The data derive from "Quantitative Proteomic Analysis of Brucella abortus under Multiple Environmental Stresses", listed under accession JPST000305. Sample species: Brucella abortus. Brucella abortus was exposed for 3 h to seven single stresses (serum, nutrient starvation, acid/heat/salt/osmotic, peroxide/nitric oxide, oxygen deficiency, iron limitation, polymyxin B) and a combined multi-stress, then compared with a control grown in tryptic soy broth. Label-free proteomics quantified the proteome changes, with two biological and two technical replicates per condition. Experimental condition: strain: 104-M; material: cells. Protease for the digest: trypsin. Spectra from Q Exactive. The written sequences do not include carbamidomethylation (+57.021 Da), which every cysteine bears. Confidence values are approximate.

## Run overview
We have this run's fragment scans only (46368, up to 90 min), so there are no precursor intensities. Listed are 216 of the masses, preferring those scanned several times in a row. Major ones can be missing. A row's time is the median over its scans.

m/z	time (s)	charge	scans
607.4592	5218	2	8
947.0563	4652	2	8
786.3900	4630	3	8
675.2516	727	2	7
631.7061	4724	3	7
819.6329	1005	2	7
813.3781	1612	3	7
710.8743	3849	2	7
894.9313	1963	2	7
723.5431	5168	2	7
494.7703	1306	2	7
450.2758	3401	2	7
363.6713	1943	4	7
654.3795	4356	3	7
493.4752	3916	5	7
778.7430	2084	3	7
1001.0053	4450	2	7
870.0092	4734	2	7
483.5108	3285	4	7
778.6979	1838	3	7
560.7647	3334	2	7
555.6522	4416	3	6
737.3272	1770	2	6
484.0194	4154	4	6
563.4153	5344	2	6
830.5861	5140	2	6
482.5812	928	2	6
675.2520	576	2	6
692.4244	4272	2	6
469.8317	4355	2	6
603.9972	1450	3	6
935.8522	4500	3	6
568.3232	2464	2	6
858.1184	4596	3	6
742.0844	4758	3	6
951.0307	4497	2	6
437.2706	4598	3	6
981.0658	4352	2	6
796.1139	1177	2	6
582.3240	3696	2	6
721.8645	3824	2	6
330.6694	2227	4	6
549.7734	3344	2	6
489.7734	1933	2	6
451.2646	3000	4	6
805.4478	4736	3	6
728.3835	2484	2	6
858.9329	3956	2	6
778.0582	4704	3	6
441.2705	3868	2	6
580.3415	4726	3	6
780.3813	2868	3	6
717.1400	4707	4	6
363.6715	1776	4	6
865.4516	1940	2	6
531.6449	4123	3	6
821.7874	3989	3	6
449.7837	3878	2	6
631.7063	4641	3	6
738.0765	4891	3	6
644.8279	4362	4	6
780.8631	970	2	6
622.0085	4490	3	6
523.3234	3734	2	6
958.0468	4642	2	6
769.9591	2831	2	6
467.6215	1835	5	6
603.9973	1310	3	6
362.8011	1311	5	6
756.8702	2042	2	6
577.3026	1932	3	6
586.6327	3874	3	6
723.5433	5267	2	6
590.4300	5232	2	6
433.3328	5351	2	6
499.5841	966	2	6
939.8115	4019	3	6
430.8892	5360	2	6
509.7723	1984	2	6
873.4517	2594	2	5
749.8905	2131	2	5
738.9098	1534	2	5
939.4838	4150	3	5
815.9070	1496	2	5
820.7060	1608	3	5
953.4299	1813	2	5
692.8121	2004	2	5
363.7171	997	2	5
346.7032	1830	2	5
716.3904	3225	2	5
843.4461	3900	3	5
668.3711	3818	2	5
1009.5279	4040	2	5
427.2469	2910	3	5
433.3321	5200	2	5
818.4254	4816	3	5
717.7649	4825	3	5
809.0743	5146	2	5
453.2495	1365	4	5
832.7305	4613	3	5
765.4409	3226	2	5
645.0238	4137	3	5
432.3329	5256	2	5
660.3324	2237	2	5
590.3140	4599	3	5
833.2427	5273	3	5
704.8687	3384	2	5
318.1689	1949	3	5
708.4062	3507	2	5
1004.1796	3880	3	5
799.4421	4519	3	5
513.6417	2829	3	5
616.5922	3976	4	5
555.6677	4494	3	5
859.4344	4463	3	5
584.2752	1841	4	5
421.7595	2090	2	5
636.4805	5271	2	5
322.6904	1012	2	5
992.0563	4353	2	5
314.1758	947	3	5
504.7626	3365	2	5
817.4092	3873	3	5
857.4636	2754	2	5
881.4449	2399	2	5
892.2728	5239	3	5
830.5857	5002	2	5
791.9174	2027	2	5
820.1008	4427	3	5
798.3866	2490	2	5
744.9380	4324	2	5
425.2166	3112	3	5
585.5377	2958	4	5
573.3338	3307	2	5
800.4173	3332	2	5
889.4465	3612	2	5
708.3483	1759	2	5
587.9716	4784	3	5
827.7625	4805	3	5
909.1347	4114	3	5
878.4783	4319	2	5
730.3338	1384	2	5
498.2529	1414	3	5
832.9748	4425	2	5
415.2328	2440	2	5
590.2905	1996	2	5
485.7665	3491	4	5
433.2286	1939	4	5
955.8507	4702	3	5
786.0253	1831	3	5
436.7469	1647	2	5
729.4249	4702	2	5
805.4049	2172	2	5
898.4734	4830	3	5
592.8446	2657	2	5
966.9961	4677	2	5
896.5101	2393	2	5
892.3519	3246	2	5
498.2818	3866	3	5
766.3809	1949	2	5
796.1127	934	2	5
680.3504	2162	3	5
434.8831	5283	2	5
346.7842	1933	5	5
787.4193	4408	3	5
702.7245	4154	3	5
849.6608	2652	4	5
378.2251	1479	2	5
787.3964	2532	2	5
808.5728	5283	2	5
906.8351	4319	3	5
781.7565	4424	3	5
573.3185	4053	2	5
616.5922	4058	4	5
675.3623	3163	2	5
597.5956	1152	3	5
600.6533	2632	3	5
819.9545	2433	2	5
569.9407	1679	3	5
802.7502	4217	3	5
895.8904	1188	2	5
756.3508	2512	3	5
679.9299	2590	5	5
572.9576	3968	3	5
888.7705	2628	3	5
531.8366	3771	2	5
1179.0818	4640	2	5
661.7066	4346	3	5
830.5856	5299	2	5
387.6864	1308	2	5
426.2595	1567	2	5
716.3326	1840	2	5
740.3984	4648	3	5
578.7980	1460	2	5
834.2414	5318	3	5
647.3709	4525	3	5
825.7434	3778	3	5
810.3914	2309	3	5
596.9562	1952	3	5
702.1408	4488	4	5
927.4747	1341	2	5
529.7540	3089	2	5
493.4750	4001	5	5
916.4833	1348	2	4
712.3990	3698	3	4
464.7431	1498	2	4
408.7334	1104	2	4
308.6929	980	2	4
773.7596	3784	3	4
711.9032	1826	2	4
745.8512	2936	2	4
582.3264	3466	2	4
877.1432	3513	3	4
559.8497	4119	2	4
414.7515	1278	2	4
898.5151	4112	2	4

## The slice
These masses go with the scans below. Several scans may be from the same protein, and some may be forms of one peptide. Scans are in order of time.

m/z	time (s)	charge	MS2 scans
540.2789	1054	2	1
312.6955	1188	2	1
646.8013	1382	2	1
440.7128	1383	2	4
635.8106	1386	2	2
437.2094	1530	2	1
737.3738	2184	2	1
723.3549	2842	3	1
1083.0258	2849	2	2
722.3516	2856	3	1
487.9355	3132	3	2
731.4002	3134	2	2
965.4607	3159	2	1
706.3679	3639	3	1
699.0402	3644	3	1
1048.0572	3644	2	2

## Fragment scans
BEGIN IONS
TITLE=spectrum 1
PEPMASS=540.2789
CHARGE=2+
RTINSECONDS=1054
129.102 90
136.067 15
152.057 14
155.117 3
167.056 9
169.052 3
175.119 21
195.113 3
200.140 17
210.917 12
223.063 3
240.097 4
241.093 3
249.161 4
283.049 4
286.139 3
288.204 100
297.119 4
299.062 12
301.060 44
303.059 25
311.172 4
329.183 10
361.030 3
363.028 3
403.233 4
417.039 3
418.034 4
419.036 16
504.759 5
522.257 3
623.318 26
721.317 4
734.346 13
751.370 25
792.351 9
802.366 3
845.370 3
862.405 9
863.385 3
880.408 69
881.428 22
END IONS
Annotation: 175.119 y1; 200.140 b2; 288.204 y2; 311.172 b3-H2O; 329.183 b3; 403.233 y3; 504.759 y8++; 623.318 y5; 734.346 y6-NH3; 751.370 y6; 792.351 b7; 862.405 y7-H2O; 863.385 y7-NH3; 880.408 y7
Leading candidate: AKEQGYDIR (99%)

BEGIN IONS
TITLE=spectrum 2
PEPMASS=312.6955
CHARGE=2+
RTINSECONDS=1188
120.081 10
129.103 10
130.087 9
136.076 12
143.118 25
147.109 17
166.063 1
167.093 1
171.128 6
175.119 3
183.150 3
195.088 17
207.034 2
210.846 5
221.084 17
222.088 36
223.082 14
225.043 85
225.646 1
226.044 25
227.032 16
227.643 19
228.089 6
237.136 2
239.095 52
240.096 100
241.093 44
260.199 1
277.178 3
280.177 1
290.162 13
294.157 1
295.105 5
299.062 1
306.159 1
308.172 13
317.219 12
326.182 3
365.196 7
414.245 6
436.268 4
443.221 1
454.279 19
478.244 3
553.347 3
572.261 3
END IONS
Annotation: nothing assigned
Leading candidate: unassigned

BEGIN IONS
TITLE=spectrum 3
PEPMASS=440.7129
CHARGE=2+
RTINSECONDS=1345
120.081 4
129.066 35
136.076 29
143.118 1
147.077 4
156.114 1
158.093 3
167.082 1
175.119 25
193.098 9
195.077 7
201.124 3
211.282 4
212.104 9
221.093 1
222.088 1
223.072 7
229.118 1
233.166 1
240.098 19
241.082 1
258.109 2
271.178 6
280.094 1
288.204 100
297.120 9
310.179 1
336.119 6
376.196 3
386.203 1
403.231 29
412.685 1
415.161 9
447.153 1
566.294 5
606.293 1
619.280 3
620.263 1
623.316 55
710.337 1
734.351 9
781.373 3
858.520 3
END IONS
Relative to scan 1, this peptide measures about 199.13 Da lighter. Recurring here: scan 1's y1, y2, y3 and y5.
Annotation: 136.076 immonium Y; 158.093 y1-NH3; 175.119 y1; 193.098 internal-GY-CO; 201.124 internal-DI-CO; 221.093 internal-GY; 229.118 internal-DI; 240.098 b2-H2O; 241.082 b2-NH3; 258.109 b2; 271.178 y2-NH3; 288.204 y2; 297.120 b3-H2O; 336.119 internal-GYD; 386.203 y3-NH3; 403.231 y3; 566.294 y4; 606.293 y5-NH3; 623.316 y5; 734.351 y6-NH3
Leading candidate: EQGYDIR (99%)

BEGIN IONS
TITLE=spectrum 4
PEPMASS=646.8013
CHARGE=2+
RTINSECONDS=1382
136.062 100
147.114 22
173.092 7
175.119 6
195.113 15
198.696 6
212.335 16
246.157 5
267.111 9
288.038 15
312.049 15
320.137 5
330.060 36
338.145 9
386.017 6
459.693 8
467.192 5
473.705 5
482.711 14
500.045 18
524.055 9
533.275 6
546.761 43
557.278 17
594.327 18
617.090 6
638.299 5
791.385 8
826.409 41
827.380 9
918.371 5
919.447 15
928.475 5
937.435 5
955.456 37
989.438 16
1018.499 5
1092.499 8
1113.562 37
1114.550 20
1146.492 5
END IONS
Annotation: nothing assigned
Leading candidate: not identified

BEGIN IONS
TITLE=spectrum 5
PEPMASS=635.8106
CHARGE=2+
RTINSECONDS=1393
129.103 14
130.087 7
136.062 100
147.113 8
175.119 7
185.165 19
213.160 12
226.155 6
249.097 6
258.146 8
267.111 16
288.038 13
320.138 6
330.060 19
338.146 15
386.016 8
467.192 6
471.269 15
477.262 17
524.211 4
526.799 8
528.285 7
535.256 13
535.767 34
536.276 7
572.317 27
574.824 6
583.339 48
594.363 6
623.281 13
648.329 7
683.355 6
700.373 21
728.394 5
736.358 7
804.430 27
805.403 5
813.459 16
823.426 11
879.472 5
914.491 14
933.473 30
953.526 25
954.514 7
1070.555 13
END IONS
Annotation: 129.103 y1-H2O; 130.087 y1-NH3; 147.113 y1; 258.146 y2-H2O; 320.138 b3-H2O; 338.146 b3; 467.192 b4; 524.211 b5; 535.256 y4; 535.767 y9++; 623.281 b6; 736.358 b7; 804.430 y7; 933.473 y8
Leading candidate: AEHEGVICVEK (99%)

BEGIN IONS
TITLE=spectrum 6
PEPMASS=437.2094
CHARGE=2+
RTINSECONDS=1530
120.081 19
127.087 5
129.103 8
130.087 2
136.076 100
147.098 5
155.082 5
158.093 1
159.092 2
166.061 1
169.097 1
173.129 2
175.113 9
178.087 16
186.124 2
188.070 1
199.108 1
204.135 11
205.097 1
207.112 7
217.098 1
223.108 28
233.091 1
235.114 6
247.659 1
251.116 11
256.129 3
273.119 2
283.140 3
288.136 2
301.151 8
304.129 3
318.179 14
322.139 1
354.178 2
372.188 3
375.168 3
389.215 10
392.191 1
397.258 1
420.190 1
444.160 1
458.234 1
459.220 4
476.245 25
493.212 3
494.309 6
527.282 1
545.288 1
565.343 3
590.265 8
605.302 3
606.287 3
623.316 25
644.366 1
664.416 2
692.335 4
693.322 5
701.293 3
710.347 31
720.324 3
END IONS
Annotation: 120.081 immonium F; 129.103 y1-H2O; 130.087 y1-NH3; 136.076 immonium Y; 186.124 y2-H2O; 204.135 y2; 223.108 a2; 233.091 b2-H2O; 273.119 internal-SAN; 301.151 y3-NH3; 304.129 internal-SFS-H2O; 318.179 y3; 322.139 internal-SFS; 372.188 y4-NH3; 389.215 y4; 420.190 internal-FSAN; 458.234 y5-H2O; 459.220 y5-NH3; 476.245 y5; 605.302 y6-H2O; 606.287 y6-NH3; 623.316 y6; 692.335 y7-H2O; 693.322 y7-NH3; 710.347 y7
Leading candidate: YSFSANGK (99%)

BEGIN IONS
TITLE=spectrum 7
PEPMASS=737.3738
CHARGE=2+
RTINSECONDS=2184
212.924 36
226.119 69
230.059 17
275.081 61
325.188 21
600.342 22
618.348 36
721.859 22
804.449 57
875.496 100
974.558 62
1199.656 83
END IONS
Annotation: 226.119 internal-PQ; 275.081 b2; 325.188 internal-PQV; 600.342 y12++; 618.348 y6; 804.449 y8; 875.496 y9; 974.558 y10; 1199.656 y12
Leading candidate: CNPQVASVGLTEAK (90%)

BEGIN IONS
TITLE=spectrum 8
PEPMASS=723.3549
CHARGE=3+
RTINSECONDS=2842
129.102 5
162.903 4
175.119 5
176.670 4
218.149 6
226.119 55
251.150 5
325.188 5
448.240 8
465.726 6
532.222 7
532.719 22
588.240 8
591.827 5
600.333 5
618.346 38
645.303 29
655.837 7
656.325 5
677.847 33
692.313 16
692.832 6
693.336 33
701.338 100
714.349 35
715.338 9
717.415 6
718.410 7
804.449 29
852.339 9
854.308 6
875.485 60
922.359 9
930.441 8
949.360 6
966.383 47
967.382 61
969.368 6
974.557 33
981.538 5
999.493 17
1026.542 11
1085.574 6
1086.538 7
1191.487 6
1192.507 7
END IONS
Annotation: 129.102 y1-H2O; 218.149 y2; 325.188 internal-PQV; 448.240 y4; 591.827 y12-NH3++; 600.333 y12++; 618.346 y6; 692.313 b6; 717.415 y7; 804.449 y8; 852.339 b7; 875.485 y9; 949.360 b8-NH3; 966.383 b8; 967.382 b8 isotope; 974.557 y10; 1085.574 y11-NH3; 1191.487 b10
Leading candidate: IPGCTYCNPQVASVGLTEAK isolated at M+3 (99%)

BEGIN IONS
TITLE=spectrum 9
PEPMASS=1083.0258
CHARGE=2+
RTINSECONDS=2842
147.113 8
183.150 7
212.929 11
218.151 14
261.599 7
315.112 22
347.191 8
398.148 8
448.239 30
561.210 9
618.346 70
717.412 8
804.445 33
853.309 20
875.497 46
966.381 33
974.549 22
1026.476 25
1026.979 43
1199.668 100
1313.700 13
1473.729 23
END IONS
Relative to scan 7, the neutral mass is about 691.30 Da heavier. The peaks in common include that scan's y6, y8, y9, y10 and y12. Moved by the same mass: scan 7's b2 to 966.381 (b8 here).
Annotation: 147.113 y1; 183.150 a2; 218.151 y2; 315.112 internal-PGC; 347.191 y3; 448.239 y4; 618.346 y6; 717.412 y7; 804.445 y8; 875.497 y9; 966.381 b8; 974.549 y10; 1026.476 y19++; 1026.979 y19++ isotope; 1199.668 y12; 1313.700 y13; 1473.729 y14
Leading candidate: IPGCTYCNPQVASVGLTEAK (99%)

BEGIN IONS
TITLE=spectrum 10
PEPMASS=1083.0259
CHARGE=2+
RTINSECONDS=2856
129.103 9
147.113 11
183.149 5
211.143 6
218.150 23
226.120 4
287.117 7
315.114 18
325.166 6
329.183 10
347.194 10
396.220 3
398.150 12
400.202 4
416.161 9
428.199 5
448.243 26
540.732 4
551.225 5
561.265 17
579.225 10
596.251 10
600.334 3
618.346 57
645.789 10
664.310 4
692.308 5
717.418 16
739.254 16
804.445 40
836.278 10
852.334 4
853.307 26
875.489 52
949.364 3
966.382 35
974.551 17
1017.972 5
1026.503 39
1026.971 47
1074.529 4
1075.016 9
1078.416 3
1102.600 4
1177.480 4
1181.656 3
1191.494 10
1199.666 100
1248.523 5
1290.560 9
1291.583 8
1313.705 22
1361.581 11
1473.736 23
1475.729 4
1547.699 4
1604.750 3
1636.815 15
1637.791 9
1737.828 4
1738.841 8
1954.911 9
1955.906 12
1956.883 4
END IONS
Same precursor as scan 9 and at about the same time. Shared peaks include scan 9's y6, y7, y8, y9, y10, y12, y13 and y14.
Annotation: 129.103 y1-H2O; 147.113 y1; 183.149 a2; 211.143 b2; 218.150 y2; 226.120 internal-PQ; 315.114 internal-PGC; 329.183 y3-H2O; 347.194 y3; 400.202 a4; 416.161 internal-PGCT; 428.199 b4; 448.243 y4; 579.225 internal-PGCTY; 600.334 y12++; 618.346 y6; 664.310 a6; 692.308 b6; 717.418 y7; 739.254 internal-PGCTYC; 804.445 y8; 852.334 b7; 875.489 y9; 949.364 b8-NH3; 966.382 b8; 974.551 y10; 1017.972 y19-NH3++; 1074.529 prec-NH3++; 1102.600 y11; 1181.656 y12-H2O; 1191.494 b10; 1199.666 y12; 1290.560 b11; 1313.705 y13; 1361.581 b12; 1473.736 y14; 1547.699 b14; 1604.750 b15; 1636.815 y15; 1737.828 y16; 1738.841 y16 isotope; 1954.911 y18; 1955.906 y18 isotope
Leading candidate: IPGCTYCNPQVASVGLTEAK (99%)

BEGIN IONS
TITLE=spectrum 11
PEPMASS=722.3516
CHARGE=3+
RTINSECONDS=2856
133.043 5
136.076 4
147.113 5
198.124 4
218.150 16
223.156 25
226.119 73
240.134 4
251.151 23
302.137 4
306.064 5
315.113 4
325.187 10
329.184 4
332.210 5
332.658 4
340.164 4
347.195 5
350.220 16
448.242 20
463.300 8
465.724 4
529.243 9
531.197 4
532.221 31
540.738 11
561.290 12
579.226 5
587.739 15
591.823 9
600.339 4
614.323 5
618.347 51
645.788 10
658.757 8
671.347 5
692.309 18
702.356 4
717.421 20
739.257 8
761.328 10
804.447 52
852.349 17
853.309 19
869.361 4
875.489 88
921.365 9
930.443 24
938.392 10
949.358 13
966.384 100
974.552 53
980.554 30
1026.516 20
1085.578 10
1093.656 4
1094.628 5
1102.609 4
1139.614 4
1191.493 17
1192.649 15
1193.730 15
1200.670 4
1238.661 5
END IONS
The same neutral mass as scan 9, in a different charge state and at about the same time. The peaks in common include that scan's y2, y3, y4, y6, y7, y8, y9 and y10.
Annotation: 133.043 immonium C(cam); 136.076 immonium Y; 147.113 y1; 198.124 internal-PQ-CO; 218.150 y2; 226.119 internal-PQ; 302.137 internal-TEA; 315.113 internal-PGC; 325.187 internal-PQV; 329.184 y3-H2O; 340.164 internal-NPQ; 347.195 y3; 448.242 y4; 529.243 b5; 579.226 internal-PGCTY; 591.823 y12-NH3++; 600.339 y12++; 618.347 y6; 692.309 b6; 717.421 y7; 739.257 internal-PGCTYC; 804.447 y8; 852.349 b7; 875.489 y9; 938.392 a8; 949.358 b8-NH3; 966.384 b8; 974.552 y10; 1085.578 y11-NH3; 1102.609 y11; 1191.493 b10
Leading candidate: IPGCTYCNPQVASVGLTEAK (99%)

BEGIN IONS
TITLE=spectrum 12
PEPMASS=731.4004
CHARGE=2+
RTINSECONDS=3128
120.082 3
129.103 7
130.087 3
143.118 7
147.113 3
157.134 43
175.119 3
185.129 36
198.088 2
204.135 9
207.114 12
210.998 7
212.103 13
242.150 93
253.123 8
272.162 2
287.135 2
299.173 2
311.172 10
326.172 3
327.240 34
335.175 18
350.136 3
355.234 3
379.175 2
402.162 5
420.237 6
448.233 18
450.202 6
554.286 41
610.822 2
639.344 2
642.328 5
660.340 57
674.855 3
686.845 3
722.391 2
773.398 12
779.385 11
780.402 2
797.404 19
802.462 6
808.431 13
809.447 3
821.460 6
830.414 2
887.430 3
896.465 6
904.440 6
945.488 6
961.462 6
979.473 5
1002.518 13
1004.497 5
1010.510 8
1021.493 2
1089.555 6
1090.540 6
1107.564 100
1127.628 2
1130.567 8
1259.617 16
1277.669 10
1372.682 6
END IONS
Annotation: 129.103 y1-H2O; 130.087 y1-NH3; 147.113 y1; 157.134 a2; 185.129 b2; 204.135 y2; 212.103 internal-PN; 242.150 b3; 311.172 internal-PNV; 326.172 internal-PLD; 327.240 a4; 335.175 y3; 355.234 b4; 448.233 internal-PNVH; 450.202 y4; 554.286 y10++; 610.822 y11++; 639.344 y12++; 642.328 y6-H2O; 660.340 y6; 674.855 y13++; 722.391 prec-H2O++; 779.385 y7-H2O; 797.404 y7; 802.462 b8; 896.465 y8; 1010.510 y9; 1089.555 y10-H2O; 1090.540 y10-NH3; 1107.564 y10; 1127.628 b11; 1277.669 y12
Leading candidate: IAGLPNVHPLDMGK (99%)

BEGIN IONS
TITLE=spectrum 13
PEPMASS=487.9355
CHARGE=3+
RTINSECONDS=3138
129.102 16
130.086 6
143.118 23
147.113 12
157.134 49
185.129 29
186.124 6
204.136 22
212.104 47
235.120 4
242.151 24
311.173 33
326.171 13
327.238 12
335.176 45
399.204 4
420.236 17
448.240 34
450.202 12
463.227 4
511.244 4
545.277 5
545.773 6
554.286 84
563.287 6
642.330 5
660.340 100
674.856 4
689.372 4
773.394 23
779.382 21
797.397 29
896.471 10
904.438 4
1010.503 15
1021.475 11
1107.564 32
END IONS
The same neutral mass as scan 12, at another charge and at about the same time. Shared peaks include scan 12's y4, y6, y7, y8, y9, y10, y10++ and y13++.
Annotation: 129.102 y1-H2O; 130.086 y1-NH3; 147.113 y1; 157.134 a2; 185.129 b2; 186.124 y2-H2O; 204.136 y2; 212.104 internal-PN; 235.120 internal-HP; 242.151 b3; 311.173 internal-PNV; 326.171 internal-PLD; 335.176 y3; 399.204 y7++; 450.202 y4; 545.277 y5-H2O; 545.773 y10-NH3++; 554.286 y10++; 563.287 y5; 642.330 y6-H2O; 660.340 y6; 674.856 y13++; 779.382 y7-H2O; 797.397 y7; 896.471 y8; 1010.503 y9; 1107.564 y10
Leading candidate: IAGLPNVHPLDMGK (99%)

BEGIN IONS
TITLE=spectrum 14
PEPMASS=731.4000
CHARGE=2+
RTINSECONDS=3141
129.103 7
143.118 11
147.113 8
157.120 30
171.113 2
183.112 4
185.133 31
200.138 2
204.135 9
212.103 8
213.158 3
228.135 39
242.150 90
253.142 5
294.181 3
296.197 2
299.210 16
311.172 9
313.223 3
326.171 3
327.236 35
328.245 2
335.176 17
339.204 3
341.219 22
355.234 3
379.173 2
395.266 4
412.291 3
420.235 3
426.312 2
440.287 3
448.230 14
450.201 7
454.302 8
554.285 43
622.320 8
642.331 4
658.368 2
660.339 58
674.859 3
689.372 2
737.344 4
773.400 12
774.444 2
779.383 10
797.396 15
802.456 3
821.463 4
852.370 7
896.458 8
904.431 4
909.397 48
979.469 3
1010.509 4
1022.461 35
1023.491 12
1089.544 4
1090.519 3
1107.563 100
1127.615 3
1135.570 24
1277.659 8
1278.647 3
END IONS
The same neutral mass as scan 13, at another charge and at about the same time. Shared peaks include scan 13's y4, y6, y7, y8, y9, y10, y10++ and y13++.
Annotation: 129.103 y1-H2O; 143.118 internal-GL-CO; 147.113 y1; 171.113 internal-GL; 204.135 y2; 212.103 internal-PN; 242.150 b3; 311.172 internal-PNV; 326.171 internal-PLD; 335.176 y3; 339.204 internal-AGLP; 355.234 b4; 448.230 internal-PNVH; 450.201 y4; 554.285 y10++; 642.331 y6-H2O; 658.368 internal-PNVHPL; 660.339 y6; 674.859 y13++; 779.383 y7-H2O; 797.396 y7; 802.456 b8; 896.458 y8; 1010.509 y9; 1089.544 y10-H2O; 1107.563 y10; 1127.615 b11; 1277.659 y12
Leading candidate: IAGLPNVHPLDMGK (99%)
Likely interfering peptide: VGAVLLGDDAQEFK (2+, m/z 731.38): 228.135 b3; 294.181 y2; 440.287 b5; 622.320 y5; 737.344 y6; 852.370 y7; 909.397 y8; 1135.570 y10

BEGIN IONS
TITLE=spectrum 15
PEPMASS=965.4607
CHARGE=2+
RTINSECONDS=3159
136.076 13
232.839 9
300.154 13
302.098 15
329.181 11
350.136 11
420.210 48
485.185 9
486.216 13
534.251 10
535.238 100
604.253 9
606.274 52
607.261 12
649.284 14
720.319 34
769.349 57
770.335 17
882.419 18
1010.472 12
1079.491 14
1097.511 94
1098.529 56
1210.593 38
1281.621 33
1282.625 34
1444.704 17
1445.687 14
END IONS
Annotation: nothing assigned
Leading candidate: no reliable match

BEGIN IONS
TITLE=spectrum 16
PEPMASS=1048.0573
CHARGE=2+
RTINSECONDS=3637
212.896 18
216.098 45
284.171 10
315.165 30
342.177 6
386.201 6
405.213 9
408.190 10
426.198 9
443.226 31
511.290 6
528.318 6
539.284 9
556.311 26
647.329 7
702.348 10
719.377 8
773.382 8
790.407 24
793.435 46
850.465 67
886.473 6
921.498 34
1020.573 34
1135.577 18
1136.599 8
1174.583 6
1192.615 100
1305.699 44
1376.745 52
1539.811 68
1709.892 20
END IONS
Annotation: 216.098 b2; 284.171 y2; 315.165 b3; 342.177 internal-NVAG; 386.201 b4; 405.213 internal-AGIY; 426.198 b5-NH3; 443.226 b5; 528.318 a6; 539.284 b6-NH3; 556.311 b6; 647.329 internal-PPMLAH; 702.348 b7-NH3; 719.377 b7; 773.382 b8-NH3; 790.407 b8; 793.435 y7; 850.465 y8; 886.473 b9-NH3; 921.498 y9; 1020.573 y10; 1135.577 y11; 1174.583 y12-H2O; 1192.615 y12; 1305.699 y13; 1376.745 y14; 1539.811 y15; 1709.892 y17
Leading candidate: TNVAGIYAIGDVAGPPMLAHK (99%)

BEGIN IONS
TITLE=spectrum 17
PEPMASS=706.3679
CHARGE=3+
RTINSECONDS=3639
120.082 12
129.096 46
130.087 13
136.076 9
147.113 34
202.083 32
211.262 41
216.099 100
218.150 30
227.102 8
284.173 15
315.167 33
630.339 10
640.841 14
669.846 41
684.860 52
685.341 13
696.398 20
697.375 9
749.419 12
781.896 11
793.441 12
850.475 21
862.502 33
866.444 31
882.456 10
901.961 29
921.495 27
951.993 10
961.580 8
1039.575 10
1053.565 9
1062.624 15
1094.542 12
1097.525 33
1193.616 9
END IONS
Compared with scan 16, the neutral mass is about 21.98 Da heavier. Recurring here: that scan's b2, b3, y2, y7, y8 and y9.
Annotation: 130.087 y1-NH3; 136.076 immonium Y; 147.113 y1; 216.099 b2; 284.173 y2; 315.167 b3; 696.398 y6; 793.441 y7; 850.475 y8; 866.444 y17++; 901.961 y18++; 921.495 y9; 1097.525 b11
Leading candidate: TNVAGIYAIGDVAGPPMLAHK and a sodium ion in place of a proton (+21.982 Da), position not fixed by the fragments (90%)

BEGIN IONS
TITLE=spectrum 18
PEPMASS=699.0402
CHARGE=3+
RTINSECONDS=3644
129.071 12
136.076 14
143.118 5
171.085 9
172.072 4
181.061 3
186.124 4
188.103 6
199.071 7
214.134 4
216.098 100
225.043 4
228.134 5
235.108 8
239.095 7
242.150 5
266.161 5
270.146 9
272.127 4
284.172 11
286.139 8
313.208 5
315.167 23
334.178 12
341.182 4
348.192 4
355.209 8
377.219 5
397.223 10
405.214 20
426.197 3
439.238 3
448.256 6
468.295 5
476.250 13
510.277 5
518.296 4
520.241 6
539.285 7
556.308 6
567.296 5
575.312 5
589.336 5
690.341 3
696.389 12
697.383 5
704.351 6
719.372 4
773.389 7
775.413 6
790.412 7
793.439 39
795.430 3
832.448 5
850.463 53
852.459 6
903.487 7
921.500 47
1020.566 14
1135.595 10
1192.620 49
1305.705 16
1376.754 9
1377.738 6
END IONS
The same neutral mass as scan 16, in a different charge state and at about the same time. The peaks in common include scan 16's y7, y8, y9, y10, y11, y12, y13 and y14.
Annotation: 136.076 immonium Y; 188.103 a2; 199.071 b2-NH3; 216.098 b2; 228.134 internal-VAG; 235.108 internal-YA; 242.150 internal-AGI; 266.161 y2-H2O; 272.127 internal-GDV; 284.172 y2; 286.139 internal-IGD; 315.167 b3; 334.178 internal-GIY; 348.192 internal-IYA; 355.209 y3; 397.223 y7++; 405.214 internal-AGIY; 426.197 b5-NH3; 439.238 internal-PPML; 468.295 y4; 510.277 internal-PPMLA; 539.285 b6-NH3; 556.308 b6; 696.389 y6; 719.372 b7; 773.389 b8-NH3; 790.412 b8; 793.439 y7; 850.463 y8; 903.487 b9; 921.500 y9; 1020.566 y10; 1135.595 y11; 1192.620 y12; 1305.705 y13; 1376.754 y14
Leading candidate: TNVAGIYAIGDVAGPPMLAHK (99%)

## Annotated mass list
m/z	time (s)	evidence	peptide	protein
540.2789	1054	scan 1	AKEQGYDIR	lpdA-1
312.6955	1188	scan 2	unlabelled	-
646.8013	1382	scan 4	unlabelled	-
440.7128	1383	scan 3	EQGYDIR	lpdA-1
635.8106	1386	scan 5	AEHEGVICVEK	lpdA-1
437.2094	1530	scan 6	YSFSANGK	lpdA-1
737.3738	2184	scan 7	CNPQVASVGLTEAK	lpdA-1
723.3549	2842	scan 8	IPGCTYCNPQVASVGLTEAK isolated at M+3	lpdA-1
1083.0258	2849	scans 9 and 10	IPGCTYCNPQVASVGLTEAK	lpdA-1
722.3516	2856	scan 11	IPGCTYCNPQVASVGLTEAK	lpdA-1
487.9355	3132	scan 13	IAGLPNVHPLDMGK	lpdA-1
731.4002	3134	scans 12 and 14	IAGLPNVHPLDMGK	lpdA-1
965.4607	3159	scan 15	unlabelled	-
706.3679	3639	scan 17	TNVAGIYAIGDVAGPPMLAHK with a sodium ion in place of a proton (+21.982 Da); the site is not settled	lpdA-1
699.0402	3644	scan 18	TNVAGIYAIGDVAGPPMLAHK	lpdA-1
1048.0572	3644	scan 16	TNVAGIYAIGDVAGPPMLAHK	lpdA-1

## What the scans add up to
- Scans 1, 3, 5, 6, 7, 8, 9, 10, 11, 12, 13, 14, 16, 17 and 18: 8 peptides of Dihydrolipoyl dehydrogenase (lpdA-1, Q57D13). These scans cover residues 322-396 and 400-407 of its 487 residues.